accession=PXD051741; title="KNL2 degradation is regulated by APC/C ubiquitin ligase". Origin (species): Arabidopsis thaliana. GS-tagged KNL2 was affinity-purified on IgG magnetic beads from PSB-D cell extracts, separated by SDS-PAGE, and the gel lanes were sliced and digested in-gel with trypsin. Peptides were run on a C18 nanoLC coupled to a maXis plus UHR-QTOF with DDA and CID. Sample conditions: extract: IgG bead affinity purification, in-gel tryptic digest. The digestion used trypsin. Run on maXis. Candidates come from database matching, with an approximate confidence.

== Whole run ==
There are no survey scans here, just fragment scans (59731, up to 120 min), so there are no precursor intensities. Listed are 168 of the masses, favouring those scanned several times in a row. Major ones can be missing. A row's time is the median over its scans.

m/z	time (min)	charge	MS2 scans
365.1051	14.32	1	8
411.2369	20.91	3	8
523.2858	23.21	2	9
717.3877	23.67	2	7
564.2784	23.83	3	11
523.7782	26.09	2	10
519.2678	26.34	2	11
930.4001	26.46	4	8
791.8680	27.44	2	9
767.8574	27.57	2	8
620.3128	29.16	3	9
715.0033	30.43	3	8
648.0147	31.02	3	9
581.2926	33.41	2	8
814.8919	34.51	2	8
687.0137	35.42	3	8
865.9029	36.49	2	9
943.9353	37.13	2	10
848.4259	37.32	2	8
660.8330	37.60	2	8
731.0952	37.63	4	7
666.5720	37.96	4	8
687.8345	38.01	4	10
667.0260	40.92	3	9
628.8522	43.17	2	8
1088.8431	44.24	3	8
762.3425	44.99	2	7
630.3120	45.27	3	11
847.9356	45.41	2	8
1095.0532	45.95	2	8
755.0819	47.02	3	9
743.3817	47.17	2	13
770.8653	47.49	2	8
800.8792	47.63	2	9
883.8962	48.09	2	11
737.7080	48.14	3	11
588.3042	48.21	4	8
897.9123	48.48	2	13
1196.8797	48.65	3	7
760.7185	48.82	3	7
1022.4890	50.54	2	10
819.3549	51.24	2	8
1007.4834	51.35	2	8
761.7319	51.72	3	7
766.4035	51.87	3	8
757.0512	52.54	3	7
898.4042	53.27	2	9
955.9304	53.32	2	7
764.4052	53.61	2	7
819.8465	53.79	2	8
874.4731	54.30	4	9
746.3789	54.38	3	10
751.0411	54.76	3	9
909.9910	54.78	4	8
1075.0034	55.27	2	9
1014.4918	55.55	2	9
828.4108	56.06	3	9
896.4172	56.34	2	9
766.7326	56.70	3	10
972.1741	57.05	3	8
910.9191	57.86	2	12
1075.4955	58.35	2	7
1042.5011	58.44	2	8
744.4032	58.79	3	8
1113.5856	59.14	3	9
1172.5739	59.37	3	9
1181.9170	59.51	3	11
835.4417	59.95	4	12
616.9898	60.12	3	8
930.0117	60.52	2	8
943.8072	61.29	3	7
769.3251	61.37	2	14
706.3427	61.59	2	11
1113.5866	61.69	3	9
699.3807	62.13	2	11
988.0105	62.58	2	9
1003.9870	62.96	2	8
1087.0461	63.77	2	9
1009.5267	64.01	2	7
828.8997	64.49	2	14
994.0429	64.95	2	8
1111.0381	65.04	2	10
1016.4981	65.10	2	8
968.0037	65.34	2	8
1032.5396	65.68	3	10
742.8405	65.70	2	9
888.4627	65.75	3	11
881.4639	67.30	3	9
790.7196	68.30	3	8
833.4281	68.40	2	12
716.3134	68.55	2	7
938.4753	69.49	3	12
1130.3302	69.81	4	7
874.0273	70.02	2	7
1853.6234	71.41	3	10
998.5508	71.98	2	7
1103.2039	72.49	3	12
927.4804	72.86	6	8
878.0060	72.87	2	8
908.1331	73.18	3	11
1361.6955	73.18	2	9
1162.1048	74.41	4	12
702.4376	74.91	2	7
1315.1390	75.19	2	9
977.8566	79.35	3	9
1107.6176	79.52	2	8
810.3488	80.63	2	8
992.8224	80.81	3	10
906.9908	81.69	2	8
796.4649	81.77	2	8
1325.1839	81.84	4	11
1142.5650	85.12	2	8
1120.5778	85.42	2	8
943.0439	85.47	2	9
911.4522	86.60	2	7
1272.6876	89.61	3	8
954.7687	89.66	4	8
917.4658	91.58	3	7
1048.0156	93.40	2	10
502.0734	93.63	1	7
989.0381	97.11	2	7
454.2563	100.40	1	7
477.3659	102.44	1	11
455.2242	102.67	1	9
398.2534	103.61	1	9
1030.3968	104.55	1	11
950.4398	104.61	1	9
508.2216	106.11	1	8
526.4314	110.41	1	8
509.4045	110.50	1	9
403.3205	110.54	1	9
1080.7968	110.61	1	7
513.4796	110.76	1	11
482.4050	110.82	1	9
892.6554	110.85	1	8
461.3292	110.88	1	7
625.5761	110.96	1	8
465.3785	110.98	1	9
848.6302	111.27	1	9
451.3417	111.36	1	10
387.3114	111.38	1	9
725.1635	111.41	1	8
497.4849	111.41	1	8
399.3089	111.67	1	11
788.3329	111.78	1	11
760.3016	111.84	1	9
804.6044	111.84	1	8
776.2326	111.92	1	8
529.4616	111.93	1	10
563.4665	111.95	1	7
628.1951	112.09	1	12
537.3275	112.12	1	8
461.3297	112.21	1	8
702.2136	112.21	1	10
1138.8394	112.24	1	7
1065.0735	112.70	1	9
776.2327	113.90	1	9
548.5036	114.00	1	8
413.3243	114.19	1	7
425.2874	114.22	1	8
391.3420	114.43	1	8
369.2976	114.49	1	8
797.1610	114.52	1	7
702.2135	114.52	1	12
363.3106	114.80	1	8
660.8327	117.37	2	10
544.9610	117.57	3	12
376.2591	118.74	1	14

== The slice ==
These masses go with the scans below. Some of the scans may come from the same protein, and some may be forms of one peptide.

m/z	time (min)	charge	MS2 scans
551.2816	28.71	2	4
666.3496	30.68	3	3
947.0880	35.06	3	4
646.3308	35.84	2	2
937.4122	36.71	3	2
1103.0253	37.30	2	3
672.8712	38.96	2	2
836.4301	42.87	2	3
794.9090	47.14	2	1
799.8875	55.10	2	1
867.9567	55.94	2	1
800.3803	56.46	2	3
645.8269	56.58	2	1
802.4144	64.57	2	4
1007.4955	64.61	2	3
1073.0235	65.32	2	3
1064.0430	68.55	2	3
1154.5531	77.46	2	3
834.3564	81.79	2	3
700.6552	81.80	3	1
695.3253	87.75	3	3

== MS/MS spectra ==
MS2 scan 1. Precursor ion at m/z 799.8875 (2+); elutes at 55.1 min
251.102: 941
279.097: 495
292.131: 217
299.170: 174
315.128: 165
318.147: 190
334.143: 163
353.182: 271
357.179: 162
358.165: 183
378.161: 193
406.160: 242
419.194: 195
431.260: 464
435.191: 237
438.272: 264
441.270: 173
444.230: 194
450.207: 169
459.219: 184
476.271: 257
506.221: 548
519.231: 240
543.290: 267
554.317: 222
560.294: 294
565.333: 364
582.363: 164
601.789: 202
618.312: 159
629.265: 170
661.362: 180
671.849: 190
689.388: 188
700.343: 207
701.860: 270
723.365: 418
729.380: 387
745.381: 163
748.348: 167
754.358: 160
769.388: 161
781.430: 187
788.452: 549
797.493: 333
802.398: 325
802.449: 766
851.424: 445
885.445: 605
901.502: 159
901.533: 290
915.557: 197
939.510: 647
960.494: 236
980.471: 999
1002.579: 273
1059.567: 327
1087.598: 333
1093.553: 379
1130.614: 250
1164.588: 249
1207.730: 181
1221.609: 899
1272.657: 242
Interpretation: DYVGALEQYENGIK (prob. 0.99)
Source protein: Protein CLMP1 (CLMP1, O48802)
Peak labels: y_8+ 980.471 | a_2+ 251.102 | y_11+ 1221.609 | b_5+ 506.221 | b_2+ 279.097 | y_4+ 431.260 | y_7+ 851.424 | y_6+ 723.365 | y_9+ 1093.553 | y_5+ 560.294 | y_10+ 1164.588 | b_4+ 435.191 | b_3+ 378.161 | b_7+ 748.348

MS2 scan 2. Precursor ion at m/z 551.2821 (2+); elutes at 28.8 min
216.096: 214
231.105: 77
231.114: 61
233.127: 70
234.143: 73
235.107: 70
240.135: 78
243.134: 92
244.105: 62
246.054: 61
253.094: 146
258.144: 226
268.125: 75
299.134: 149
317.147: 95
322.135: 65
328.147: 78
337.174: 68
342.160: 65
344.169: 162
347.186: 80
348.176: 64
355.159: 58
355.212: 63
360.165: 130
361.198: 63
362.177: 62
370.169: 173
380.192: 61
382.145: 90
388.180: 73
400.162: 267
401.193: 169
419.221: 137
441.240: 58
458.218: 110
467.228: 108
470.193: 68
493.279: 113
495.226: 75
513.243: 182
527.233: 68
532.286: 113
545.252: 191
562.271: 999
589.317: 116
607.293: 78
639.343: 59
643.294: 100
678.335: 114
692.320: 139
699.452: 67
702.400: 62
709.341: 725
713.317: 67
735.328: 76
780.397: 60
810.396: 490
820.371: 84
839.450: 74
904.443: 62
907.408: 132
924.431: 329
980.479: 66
Interpretation: FDHIELAEK (prob. 0.90)
Source protein: Heat shock 70 kDa protein 14 (HSP70-14, Q9S7C0) (or a close relative)
Peak labels: b_3+ 400.162 | y_2-H2O+ 258.144 | b_4+ 513.243 | y_5+ 589.317 | b_3-H2O+ 382.145 | a_2+ 235.107 | y_6+ 702.400

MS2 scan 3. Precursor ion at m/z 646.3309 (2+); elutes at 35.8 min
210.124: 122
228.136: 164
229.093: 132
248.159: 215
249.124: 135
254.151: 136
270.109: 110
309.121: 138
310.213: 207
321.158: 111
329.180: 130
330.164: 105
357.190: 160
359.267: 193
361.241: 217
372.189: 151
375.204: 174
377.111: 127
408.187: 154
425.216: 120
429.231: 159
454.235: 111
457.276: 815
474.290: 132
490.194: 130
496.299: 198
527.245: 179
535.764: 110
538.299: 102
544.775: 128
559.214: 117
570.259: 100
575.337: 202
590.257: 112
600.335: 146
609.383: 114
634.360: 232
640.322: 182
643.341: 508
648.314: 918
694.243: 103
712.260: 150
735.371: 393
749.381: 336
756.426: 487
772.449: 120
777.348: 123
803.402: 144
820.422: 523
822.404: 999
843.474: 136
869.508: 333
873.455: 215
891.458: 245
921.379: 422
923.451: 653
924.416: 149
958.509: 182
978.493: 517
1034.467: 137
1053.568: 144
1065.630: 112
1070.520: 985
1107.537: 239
Interpretation: LAESAADC[+57.0215]ILTK (prob. 0.99)
Source protein: Protein CLMP1 (CLMP1, O48802)
Peak labels: y_7+ 820.422 | y_9+ 978.493 | y_6+ 749.381 | y_8+ 891.458 | y_10+ 1107.537 | y_5+ 634.360 | y_3+ 361.241 | y_8-H2O+ 873.455 | y_2+ 248.159 | y_7-NH3+ 803.402 | b_5-H2O+ 454.235

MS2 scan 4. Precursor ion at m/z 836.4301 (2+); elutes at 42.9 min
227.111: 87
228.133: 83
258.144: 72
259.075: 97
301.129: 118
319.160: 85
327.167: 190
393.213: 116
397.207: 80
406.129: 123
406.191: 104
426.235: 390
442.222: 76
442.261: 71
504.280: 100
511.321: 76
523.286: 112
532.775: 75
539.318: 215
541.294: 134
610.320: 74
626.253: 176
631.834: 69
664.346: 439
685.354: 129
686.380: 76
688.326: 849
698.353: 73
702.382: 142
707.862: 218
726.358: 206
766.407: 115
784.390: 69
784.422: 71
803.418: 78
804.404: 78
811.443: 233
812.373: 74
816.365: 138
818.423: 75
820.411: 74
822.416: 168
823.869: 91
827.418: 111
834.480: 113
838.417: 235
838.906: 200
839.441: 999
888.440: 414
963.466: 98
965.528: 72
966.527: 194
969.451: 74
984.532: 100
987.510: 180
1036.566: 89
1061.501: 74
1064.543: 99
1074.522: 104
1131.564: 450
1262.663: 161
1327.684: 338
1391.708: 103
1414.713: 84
Interpretation: GVTSPVGSVSLPNASN[+0.9840]GK (prob. 0.95)
Source protein: Protein CLMP1 (CLMP1, O48802)
Peak labels: y_7+ 688.326 | y_12+ 1131.564 | y_14++ 664.346 | y_9+ 888.440 | y_14+ 1327.684 | y_15++ 707.862 | b_11-H2O+ 966.527 | b_4-H2O+ 327.167 | y_10+ 987.510 | b_6+ 541.294 | b_8+ 685.354 | b_9-H2O+ 766.407 | b_6-H2O+ 523.286 | prec-H2O++ 827.418 | y_4+ 406.191 | y_11+ 1074.522 | b_11+ 984.532 | y_3+ 319.160 | y_15+ 1414.713 | b_5+ 442.222 | b_3+ 258.144 | b_9+ 784.422 | y_8-NH3+ 784.390

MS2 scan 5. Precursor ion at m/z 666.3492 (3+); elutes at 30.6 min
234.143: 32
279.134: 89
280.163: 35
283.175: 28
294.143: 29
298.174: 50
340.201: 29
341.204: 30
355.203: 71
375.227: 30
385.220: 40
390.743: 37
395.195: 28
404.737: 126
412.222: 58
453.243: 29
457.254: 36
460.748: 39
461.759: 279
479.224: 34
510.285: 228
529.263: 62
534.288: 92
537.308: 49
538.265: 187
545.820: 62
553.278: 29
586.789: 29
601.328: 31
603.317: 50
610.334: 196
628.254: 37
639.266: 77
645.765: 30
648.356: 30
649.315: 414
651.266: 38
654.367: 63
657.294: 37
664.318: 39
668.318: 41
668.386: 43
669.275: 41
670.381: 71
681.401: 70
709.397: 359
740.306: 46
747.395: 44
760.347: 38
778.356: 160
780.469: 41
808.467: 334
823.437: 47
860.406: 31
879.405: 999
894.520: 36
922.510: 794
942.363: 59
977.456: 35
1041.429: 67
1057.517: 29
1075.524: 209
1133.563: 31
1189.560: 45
Interpretation: VERPQVVNPVTEN[+0.9840]GGSVSK (prob. 0.99)
Source protein: Protein CLMP1 (CLMP1, O48802)
Peak labels: y_9+ 879.405 | b_8+ 922.510 | y_7+ 649.315 | b_6+ 709.397 | b_7+ 808.467 | b_8++ 461.759 | b_9++ 510.285 | y_11+ 1075.524 | b_5+ 610.334 | y_11++ 538.265 | y_8+ 778.356 | b_7++ 404.737 | y_6+ 534.288 | b_6++ 355.203 | a_6+ 681.401 | y_11-H2O++ 529.263 | internal NPVT 412.222 | internal PVT 298.174 | y_12+ 1189.560 | a_7+ 780.469 | b_3+ 385.220 | y_8-H2O+ 760.347 | a_8+ 894.520 | internal PVT-H2O 280.163 | y_2+ 234.143 | y_11-H2O+ 1057.517 | b_8-NH3++ 453.243

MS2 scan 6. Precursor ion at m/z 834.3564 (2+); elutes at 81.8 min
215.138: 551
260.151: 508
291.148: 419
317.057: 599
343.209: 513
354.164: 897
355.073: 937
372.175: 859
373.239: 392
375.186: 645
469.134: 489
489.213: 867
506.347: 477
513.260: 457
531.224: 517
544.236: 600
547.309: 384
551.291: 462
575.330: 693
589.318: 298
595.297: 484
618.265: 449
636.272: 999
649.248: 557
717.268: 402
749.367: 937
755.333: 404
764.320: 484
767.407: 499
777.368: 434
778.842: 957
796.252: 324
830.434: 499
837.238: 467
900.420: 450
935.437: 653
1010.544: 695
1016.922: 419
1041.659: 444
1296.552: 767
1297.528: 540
Interpretation: ELEMDDWLFDFAH (prob. 0.65)
Source protein: Protein CLMP1 (CLMP1, O48802), if the peptide is right
Peak labels: y_5+ 636.272 | y_6+ 749.367 | b_3-H2O+ 354.164 | y_4+ 489.213 | b_3+ 372.175 | y_10+ 1296.552 | y_7+ 935.437 | y_6++ 375.186 | a_2+ 215.138 | y_5-H2O+ 618.265

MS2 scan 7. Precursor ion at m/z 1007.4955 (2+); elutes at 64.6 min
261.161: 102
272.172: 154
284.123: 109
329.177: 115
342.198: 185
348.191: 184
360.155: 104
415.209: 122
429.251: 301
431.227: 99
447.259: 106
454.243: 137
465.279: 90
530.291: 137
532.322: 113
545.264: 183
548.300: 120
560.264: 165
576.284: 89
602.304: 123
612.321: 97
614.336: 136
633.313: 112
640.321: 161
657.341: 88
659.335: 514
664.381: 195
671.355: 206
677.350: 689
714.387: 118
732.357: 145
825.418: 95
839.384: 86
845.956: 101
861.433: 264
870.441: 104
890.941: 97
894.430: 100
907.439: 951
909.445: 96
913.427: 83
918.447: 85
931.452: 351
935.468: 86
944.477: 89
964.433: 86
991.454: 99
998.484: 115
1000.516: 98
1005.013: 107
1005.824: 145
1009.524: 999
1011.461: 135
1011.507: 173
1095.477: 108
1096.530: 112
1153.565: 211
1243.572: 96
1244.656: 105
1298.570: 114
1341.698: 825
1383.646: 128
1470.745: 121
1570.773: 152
Interpretation: SLPFSVTEGPDGYPLIHAN (prob. 0.65)
Source protein: Heat shock 70 kDa protein 14 (HSP70-14, Q9S7C0) (or a close relative), if the peptide is right
Peak labels: y_17++ 907.439 | b_8+ 861.433 | y_11+ 1153.565 | y_6+ 664.381 | y_4+ 454.243 | y_13+ 1383.646 | b_7-H2O+ 714.387 | prec-H2O++ 998.484 | y_10+ 1096.530 | b_9+ 918.447

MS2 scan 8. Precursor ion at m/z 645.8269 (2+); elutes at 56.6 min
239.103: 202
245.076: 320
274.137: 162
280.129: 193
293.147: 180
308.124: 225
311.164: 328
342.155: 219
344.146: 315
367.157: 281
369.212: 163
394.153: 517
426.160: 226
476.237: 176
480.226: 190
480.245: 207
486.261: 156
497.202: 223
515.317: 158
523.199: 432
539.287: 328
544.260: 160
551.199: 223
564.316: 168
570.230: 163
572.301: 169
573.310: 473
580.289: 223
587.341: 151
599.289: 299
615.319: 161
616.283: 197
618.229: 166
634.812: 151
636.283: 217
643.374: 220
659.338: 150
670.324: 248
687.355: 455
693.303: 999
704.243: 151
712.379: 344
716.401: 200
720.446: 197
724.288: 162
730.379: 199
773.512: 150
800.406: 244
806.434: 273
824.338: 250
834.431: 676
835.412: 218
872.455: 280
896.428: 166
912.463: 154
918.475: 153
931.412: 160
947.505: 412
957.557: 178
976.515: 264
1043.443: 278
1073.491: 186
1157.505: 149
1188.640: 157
Interpretation: DEVLFNHFAAK (prob. 0.99)
Source protein: Heat shock 70 kDa protein 14 (HSP70-14, Q9S7C0) (or a close relative)
Peak labels: y_7+ 834.431 | y_5+ 573.310 | y_6+ 687.355 | y_8+ 947.505 | b_2+ 245.076 | b_3+ 344.146 | y_6-NH3+ 670.324 | b_9+ 1073.491

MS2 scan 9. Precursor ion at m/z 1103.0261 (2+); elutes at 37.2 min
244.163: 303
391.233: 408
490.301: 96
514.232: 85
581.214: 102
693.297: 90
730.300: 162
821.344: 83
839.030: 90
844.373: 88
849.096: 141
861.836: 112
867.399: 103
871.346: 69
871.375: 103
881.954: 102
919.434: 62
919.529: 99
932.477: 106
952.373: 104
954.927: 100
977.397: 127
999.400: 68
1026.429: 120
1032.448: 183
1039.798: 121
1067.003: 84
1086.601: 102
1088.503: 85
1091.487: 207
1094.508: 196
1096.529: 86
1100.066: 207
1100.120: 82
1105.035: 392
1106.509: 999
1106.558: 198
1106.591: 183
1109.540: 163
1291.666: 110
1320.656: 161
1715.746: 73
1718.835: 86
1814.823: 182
Interpretation: GAASEAQN[+0.9840]GGAENQQSTIVFPK (prob. 0.70)
Source protein: Heat shock 70 kDa protein 14 (HSP70-14, Q9S7C0), if the peptide is right
Peak labels: y_3+ 391.233 | y_2+ 244.163 | prec-NH3++ 1094.508 | b_19+ 1814.823 | b_8+ 730.300 | y_8+ 919.529 | y_4+ 490.301 | y_16+ 1718.835 | b_18+ 1715.746

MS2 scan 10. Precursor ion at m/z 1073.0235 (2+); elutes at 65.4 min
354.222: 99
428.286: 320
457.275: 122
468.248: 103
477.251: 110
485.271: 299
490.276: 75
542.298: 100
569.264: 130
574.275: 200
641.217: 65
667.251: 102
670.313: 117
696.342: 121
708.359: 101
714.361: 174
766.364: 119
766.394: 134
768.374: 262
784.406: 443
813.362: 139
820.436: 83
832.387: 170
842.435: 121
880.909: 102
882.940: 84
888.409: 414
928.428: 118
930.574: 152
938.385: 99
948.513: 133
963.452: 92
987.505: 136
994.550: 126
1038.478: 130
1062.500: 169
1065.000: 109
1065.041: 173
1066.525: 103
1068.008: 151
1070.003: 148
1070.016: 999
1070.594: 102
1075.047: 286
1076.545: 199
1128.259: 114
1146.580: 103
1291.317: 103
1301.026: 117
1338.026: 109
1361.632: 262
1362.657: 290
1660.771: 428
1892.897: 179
Interpretation: VLSANPMAPLNIEC[+57.0215]LMDEK (prob. 0.60)
Source protein: a variant or close relative of Heat shock 70 kDa protein 14 (HSP70-14, Q9S7C0), if the peptide is right
Peak labels: b_8+ 784.406 | y_14+ 1660.771 | b_5+ 485.271 | y_11+ 1361.632 | b_8-H2O+ 766.394 | b_10+ 994.550 | a_5+ 457.275 | b_7-NH3+ 696.342 | b_5-NH3+ 468.248

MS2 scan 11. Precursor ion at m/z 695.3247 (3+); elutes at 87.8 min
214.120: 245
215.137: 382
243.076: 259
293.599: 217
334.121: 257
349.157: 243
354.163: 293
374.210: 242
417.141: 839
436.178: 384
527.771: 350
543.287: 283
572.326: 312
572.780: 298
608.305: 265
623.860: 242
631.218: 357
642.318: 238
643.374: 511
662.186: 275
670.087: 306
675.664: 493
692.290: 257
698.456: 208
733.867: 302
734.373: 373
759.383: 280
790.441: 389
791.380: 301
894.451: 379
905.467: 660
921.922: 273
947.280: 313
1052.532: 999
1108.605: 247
Interpretation: ELEMDDWLFDFAHLFR (prob. 0.90)
Source protein: Protein CLMP1 (CLMP1, O48802)
Peak labels: y_8+ 1052.532 | internal DDW 417.141 | y_7+ 905.467 | y_5+ 643.374 | y_6+ 790.441 | a_2+ 215.137 | y_11++ iso1 734.373 | y_4+ 572.326 | y_11++ 733.867 | y_12++ 791.380 | b_3-H2O+ 354.163

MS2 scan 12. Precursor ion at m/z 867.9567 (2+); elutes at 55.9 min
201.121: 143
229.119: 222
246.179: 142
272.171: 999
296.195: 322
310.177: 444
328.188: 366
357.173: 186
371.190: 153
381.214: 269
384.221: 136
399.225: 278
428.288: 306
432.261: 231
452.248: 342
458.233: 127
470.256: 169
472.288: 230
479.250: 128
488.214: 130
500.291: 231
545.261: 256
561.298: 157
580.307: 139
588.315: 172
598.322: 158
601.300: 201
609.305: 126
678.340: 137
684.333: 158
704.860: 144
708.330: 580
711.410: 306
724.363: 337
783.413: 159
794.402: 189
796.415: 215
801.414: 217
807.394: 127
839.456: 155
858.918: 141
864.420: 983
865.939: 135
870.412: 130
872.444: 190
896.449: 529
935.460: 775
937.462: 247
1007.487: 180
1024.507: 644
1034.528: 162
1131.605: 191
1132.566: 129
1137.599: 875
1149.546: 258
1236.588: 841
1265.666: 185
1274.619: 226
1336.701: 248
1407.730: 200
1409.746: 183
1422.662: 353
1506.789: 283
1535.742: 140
Interpretation: EVVAAQLQTAYEWVK (prob. 0.99)
Source protein: Protein CLMP1 (CLMP1, O48802)
Peak labels: y_9+ 1137.599 | y_8+ 1024.507 | y_7+ 896.449 | b_3-H2O+ 310.177 | b_3+ 328.188 | b_5-H2O+ 452.248 | y_5+ 724.363 | b_7+ 711.410 | y_13+ 1506.789 | b_4+ 399.225 | b_4-H2O+ 381.214 | y_11+ 1336.701 | y_3+ 432.261 | b_2+ 229.119 | y_12+ 1407.730 | y_10+ 1265.666 | y_8-NH3+ 1007.487 | b_5+ 470.256 | b_6+ 598.322 | y_4+ 561.298 | b_8+ 839.456 | a_2+ 201.121 | y_2+ 246.179 | b_6-H2O+ 580.307

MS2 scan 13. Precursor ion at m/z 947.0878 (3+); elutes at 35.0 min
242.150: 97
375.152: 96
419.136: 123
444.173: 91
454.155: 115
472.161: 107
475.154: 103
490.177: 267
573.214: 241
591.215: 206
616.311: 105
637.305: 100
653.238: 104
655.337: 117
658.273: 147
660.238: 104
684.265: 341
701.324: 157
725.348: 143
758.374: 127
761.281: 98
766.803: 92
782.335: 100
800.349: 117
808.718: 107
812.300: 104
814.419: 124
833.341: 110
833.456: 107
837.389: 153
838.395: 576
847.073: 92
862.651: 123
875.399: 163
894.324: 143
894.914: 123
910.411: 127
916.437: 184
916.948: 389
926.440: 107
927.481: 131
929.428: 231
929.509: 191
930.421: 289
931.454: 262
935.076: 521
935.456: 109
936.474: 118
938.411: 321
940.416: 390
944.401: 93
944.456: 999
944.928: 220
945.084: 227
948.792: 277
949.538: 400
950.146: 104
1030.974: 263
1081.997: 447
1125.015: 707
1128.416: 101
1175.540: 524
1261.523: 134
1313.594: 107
Interpretation: DTSDATSTDNGVPESAEKPVQMETDSK (prob. 0.90)
Source protein: a variant or close relative of Heat shock 70 kDa protein 14 (HSP70-14, Q9S7C0)
Peak labels: y_21++ 1125.015 | y_15++ 838.395 | y_22++ 1175.540 | b_5+ 490.177 | y_19++ 1030.974 | b_6-H2O+ 573.214 | y_17++ 916.437 | b_9+ 894.324 | y_13++ 725.348 | b_13+ 1261.523 | b_4+ 419.136 | b_5-H2O+ 472.161 | y_11-H2O++ 637.305 | internal TSDA 375.152

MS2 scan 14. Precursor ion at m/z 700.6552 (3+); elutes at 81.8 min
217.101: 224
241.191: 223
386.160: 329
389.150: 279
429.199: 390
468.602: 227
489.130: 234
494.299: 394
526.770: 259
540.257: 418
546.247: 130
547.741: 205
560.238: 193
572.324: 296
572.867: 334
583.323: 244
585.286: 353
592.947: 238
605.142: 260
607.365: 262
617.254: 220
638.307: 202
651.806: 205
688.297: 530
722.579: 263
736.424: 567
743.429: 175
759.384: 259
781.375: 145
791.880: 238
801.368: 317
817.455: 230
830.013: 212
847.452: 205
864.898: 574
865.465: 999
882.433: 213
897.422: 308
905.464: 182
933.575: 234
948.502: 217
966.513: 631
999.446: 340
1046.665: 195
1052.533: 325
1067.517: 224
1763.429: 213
Interpretation: ELEM[+15.9949]DDWLFDFAHLFR (prob. 0.90)
Source protein: Protein CLMP1 (CLMP1, O48802)
Peak labels: y_13++ 864.898 | y_8+ 1052.533 | y_8++ 526.770 | y_7+ 905.464
Probable second peptide in the scan: ADLEMQIESLTEELAYLK/3 at m/z 699.35, with b_4+ 429.199 | y_4+ 494.299 | b_5+ 560.238 | b_6+ 688.297 | y_6+ 736.424 | y_7+ 865.465 | y_8+ 966.513

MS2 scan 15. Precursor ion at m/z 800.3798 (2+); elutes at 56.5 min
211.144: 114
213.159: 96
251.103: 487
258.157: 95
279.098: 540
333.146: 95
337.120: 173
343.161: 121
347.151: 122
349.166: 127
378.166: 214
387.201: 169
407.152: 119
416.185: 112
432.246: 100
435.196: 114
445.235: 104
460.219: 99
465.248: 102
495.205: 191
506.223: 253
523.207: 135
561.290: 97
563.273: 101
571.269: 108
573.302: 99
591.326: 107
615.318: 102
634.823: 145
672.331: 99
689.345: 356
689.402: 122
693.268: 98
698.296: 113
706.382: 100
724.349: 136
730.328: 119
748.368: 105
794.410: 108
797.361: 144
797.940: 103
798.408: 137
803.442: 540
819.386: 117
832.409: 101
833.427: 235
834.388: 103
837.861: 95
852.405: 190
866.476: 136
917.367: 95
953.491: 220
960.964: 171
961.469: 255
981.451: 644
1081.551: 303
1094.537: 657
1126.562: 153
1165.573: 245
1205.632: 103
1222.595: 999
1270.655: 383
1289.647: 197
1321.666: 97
Relative to scan 1, the neutral mass is about 0.98 Da heavier. Shared peaks include scan 1's b_2+, b_3+ and b_5+. Moved by the same mass: scan 1's y_4+ to 432.246, y_5+ to 561.290, y_6+ to 724.349, y_7+ to 852.405, y_8+ to 981.451.
Interpretation: DYVGALEQYEN[+0.9840]GIK (prob. 0.95)
Source protein: Protein CLMP1 (CLMP1, O48802)
Peak labels: y_11+ 1222.595 | y_9+ 1094.537 | y_8+ 981.451 | b_2+ 279.098 | a_2+ 251.103 | b_5+ 506.223 | y_10+ 1165.573 | b_3+ 378.166 | y_7+ 852.405 | y_6+ 724.349 | y_4+ 432.246 | y_5+ 561.290 | y_12+ 1321.666

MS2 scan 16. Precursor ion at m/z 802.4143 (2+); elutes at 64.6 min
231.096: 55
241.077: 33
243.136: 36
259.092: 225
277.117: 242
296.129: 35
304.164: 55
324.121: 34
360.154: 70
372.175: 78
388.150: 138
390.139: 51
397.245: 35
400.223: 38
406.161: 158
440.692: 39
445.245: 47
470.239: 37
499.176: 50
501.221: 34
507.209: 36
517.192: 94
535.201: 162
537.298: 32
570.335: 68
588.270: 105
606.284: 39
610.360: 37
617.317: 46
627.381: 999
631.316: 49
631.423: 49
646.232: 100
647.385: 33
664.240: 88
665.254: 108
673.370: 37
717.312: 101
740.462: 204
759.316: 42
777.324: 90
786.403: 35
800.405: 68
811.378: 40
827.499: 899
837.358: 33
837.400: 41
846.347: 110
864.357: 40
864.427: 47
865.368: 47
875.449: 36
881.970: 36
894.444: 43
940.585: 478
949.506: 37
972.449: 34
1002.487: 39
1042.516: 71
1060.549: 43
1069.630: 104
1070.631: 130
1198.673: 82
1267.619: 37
Interpretation: EEFEEISIPILER (prob. 0.99)
Source protein: Heat shock 70 kDa protein 14 (HSP70-14, Q9S7C0) (or a close relative)
Peak labels: y_5+ 627.381 | y_7+ 827.499 | y_8+ 940.585 | internal EF 277.117 | b_2+ 259.092 | y_6+ 740.462 | b_4+ 535.201 | b_3+ 406.161 | b_3-H2O+ 388.150 | y_9+ iso1 1070.631 | b_7-H2O+ 846.347 | y_9+ 1069.630 | b_5-H2O+ 646.232 | b_4-H2O+ 517.192 | b_6+ 777.324 | b_5+ 664.240 | y_10+ 1198.673 | internal EEI 372.175 | y_2+ 304.164 | a_2+ 231.096 | b_6-H2O+ 759.316 | b_7+ 864.357 | y_3-NH3+ 400.223 | y_11++ 673.370 | y_5-NH3+ 610.360 | internal EI 243.136 | a_4+ 507.209

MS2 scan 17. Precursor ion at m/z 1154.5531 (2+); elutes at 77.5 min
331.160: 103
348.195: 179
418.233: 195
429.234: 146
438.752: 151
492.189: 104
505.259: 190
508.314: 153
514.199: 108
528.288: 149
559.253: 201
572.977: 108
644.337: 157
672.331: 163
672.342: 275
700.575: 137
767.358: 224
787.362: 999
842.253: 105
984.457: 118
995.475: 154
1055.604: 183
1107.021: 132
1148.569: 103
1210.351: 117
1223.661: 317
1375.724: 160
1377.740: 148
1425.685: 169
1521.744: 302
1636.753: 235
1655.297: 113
Interpretation: IDISGWDPSETLNLFDSAEAK (prob. 0.90)
Source protein: Protein CLMP1 (CLMP1, O48802)
Peak labels: b_7+ 787.362 | y_14+ 1521.744 | y_15+ 1636.753 | y_7+ 767.358 | y_4+ 418.233 | y_5+ 505.259 | b_6+ 672.331 | a_6+ 644.337 | b_4+ 429.234

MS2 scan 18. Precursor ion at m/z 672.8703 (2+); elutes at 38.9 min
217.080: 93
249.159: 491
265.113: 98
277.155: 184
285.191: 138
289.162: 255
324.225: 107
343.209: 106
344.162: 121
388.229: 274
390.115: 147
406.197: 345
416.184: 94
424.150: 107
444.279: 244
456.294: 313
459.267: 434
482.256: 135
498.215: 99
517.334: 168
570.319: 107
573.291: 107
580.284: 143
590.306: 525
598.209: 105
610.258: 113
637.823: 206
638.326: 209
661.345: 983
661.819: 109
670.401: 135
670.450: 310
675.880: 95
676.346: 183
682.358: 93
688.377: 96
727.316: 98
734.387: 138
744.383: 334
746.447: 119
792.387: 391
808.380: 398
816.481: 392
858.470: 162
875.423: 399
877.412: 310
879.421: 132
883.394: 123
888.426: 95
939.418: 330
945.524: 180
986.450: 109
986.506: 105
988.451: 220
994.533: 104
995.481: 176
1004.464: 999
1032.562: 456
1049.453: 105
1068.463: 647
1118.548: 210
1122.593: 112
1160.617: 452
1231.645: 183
Interpretation: LAGASEADIATVVK (prob. 0.90)
Source protein: Protein CLMP1 (CLMP1, O48802)
Peak labels: y_10+ 1032.562 | y_12+ 1160.617 | y_8+ 816.481 | y_13+ 1231.645 | y_9+ 945.524 | y_5+ 517.334

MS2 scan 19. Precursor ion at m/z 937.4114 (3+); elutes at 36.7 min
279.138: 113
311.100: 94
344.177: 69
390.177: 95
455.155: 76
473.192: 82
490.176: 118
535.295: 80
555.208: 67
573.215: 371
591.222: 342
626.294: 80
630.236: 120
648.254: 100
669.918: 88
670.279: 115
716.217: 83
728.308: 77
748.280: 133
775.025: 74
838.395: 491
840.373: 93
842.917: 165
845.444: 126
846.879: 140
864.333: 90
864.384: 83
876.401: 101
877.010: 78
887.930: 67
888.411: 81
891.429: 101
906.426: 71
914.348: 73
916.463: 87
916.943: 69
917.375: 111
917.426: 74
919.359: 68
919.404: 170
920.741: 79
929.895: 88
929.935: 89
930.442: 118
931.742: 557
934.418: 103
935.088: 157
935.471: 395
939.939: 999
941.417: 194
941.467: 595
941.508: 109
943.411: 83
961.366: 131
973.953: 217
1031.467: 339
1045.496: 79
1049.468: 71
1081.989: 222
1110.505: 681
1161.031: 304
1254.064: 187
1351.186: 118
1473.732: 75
Interpretation: DTSDATGTDN[+0.9840]GVPESAEKPVQMETDSK (prob. 0.80)
Source protein: Heat shock 70 kDa protein 14 (HSP70-14, Q9S7C0) (or a close relative), if the peptide is right
Peak labels: y_21++ 1110.505 | prec-NH3+++ 931.742 | y_15++ 838.395 | b_6-H2O+ 573.215 | b_6+ 591.222 | y_19++ 1031.467 | y_22++ 1161.031 | y_20++ 1081.989 | y_18++ 973.953 | y_24++ 1254.064 | y_8-H2O+ 919.404 | b_7-H2O+ 630.236 | b_5+ 490.176 | b_7+ 648.254 | b_9+ 864.333 | y_16++ 887.930

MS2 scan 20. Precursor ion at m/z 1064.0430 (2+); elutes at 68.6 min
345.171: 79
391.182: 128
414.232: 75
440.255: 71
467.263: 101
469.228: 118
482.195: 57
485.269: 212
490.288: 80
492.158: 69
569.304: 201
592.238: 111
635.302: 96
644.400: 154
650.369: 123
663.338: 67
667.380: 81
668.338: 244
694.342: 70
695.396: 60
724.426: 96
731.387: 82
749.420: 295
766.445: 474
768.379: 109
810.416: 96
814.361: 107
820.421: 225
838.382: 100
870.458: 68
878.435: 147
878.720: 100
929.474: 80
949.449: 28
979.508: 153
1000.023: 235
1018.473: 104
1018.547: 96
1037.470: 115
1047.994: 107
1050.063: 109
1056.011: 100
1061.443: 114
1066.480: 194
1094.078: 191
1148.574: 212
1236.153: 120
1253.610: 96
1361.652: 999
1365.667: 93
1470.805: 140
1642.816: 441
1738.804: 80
Interpretation: VLSANPLAPLNIEC[+57.0215]LMDEK (prob. 0.90)
Source protein: Heat shock 70 kDa protein 14 (HSP70-14, Q9S7C0)
Peak labels: y_11+ 1361.652 | b_8+ 766.445 | y_14+ 1642.816 | b_8-NH3+ 749.420 | b_5+ 485.269 | y_3+ 391.182 | y_8+ 1037.470 | b_5-H2O+ 467.263 | y_5+ 635.302 | b_7+ 695.396 | y_17-NH3++ 949.449

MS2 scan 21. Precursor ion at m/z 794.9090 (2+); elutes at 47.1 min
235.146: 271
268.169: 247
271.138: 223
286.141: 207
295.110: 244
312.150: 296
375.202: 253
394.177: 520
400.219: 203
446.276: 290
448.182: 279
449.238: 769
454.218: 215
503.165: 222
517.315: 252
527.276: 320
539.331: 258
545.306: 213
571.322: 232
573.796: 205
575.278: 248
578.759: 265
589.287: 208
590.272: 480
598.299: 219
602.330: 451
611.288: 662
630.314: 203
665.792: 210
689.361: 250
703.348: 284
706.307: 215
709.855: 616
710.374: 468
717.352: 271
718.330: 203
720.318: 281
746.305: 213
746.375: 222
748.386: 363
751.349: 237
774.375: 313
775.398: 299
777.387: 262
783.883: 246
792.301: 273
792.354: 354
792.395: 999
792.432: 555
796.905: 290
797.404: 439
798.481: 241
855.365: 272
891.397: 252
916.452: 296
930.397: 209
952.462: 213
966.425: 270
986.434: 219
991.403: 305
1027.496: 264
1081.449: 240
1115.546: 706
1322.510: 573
Interpretation: AGVFVAQAAGN[+0.9840]GGPFPK (prob. 0.80)
Source protein: Subtilisin-like protease SBT2.5 (SBT2.5, O64481) (or a close relative), if the peptide is right
Peak labels: y_12+ 1115.546 | y_6+ 602.330 | y_8+ 774.375 | y_10+ 916.452 | y_7+ 717.352 | b_4+ 375.202 | a_6+ 517.315 | b_6+ 545.306

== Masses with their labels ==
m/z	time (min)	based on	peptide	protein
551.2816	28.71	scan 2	FDHIELAEK	HSP70-14 (or a close relative)
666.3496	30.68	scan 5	VERPQVVNPVTEN[+0.9840]GGSVSK	CLMP1
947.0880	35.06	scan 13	DTSDATSTDNGVPESAEKPVQMETDSK	a variant or close relative of HSP70-14
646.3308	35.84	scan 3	LAESAADC[+57.0215]ILTK	CLMP1
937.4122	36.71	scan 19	DTSDATGTDN[+0.9840]GVPESAEKPVQMETDSK (uncertain)	HSP70-14 (or a close relative), if the peptide is right
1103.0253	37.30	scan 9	GAASEAQN[+0.9840]GGAENQQSTIVFPK (uncertain)	HSP70-14, if the peptide is right
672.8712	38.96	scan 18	LAGASEADIATVVK	CLMP1
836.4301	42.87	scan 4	GVTSPVGSVSLPNASN[+0.9840]GK	CLMP1
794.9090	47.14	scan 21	AGVFVAQAAGN[+0.9840]GGPFPK (uncertain)	SBT2.5 (or a close relative), if the peptide is right
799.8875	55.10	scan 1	DYVGALEQYENGIK	CLMP1
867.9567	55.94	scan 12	EVVAAQLQTAYEWVK	CLMP1
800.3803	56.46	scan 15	DYVGALEQYEN[+0.9840]GIK	CLMP1
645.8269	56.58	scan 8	DEVLFNHFAAK	HSP70-14 (or a close relative)
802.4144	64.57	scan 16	EEFEEISIPILER	HSP70-14 (or a close relative)
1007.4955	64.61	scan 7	SLPFSVTEGPDGYPLIHAN (uncertain)	HSP70-14 (or a close relative), if the peptide is right
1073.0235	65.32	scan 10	VLSANPMAPLNIEC[+57.0215]LMDEK (uncertain)	a variant or close relative of HSP70-14, if the peptide is right
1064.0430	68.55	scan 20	VLSANPLAPLNIEC[+57.0215]LMDEK	HSP70-14
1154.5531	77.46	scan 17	IDISGWDPSETLNLFDSAEAK	CLMP1
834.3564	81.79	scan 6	ELEMDDWLFDFAH (uncertain)	CLMP1, if the peptide is right
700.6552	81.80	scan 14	ELEM[+15.9949]DDWLFDFAHLFR	CLMP1
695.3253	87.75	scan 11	ELEMDDWLFDFAHLFR	CLMP1

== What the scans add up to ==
- Scans 1, 3, 4, 5, 11, 12, 14, 15, 17 and 18: 8 peptides of Protein CLMP1 (CLMP1, O48802). These scans cover residues 66-79, 213-249, 351-362, 444-459, 536-550, 597-617 and 718-731 of its 751 residues. Scan 6 may belong here too.
- Scans 2, 8, 13, 16 and 20: 5 peptides of Heat shock 70 kDa protein 14 (HSP70-14, Q9S7C0) or of its close relatives. Scans 7, 9, 10 and 19 may belong here too.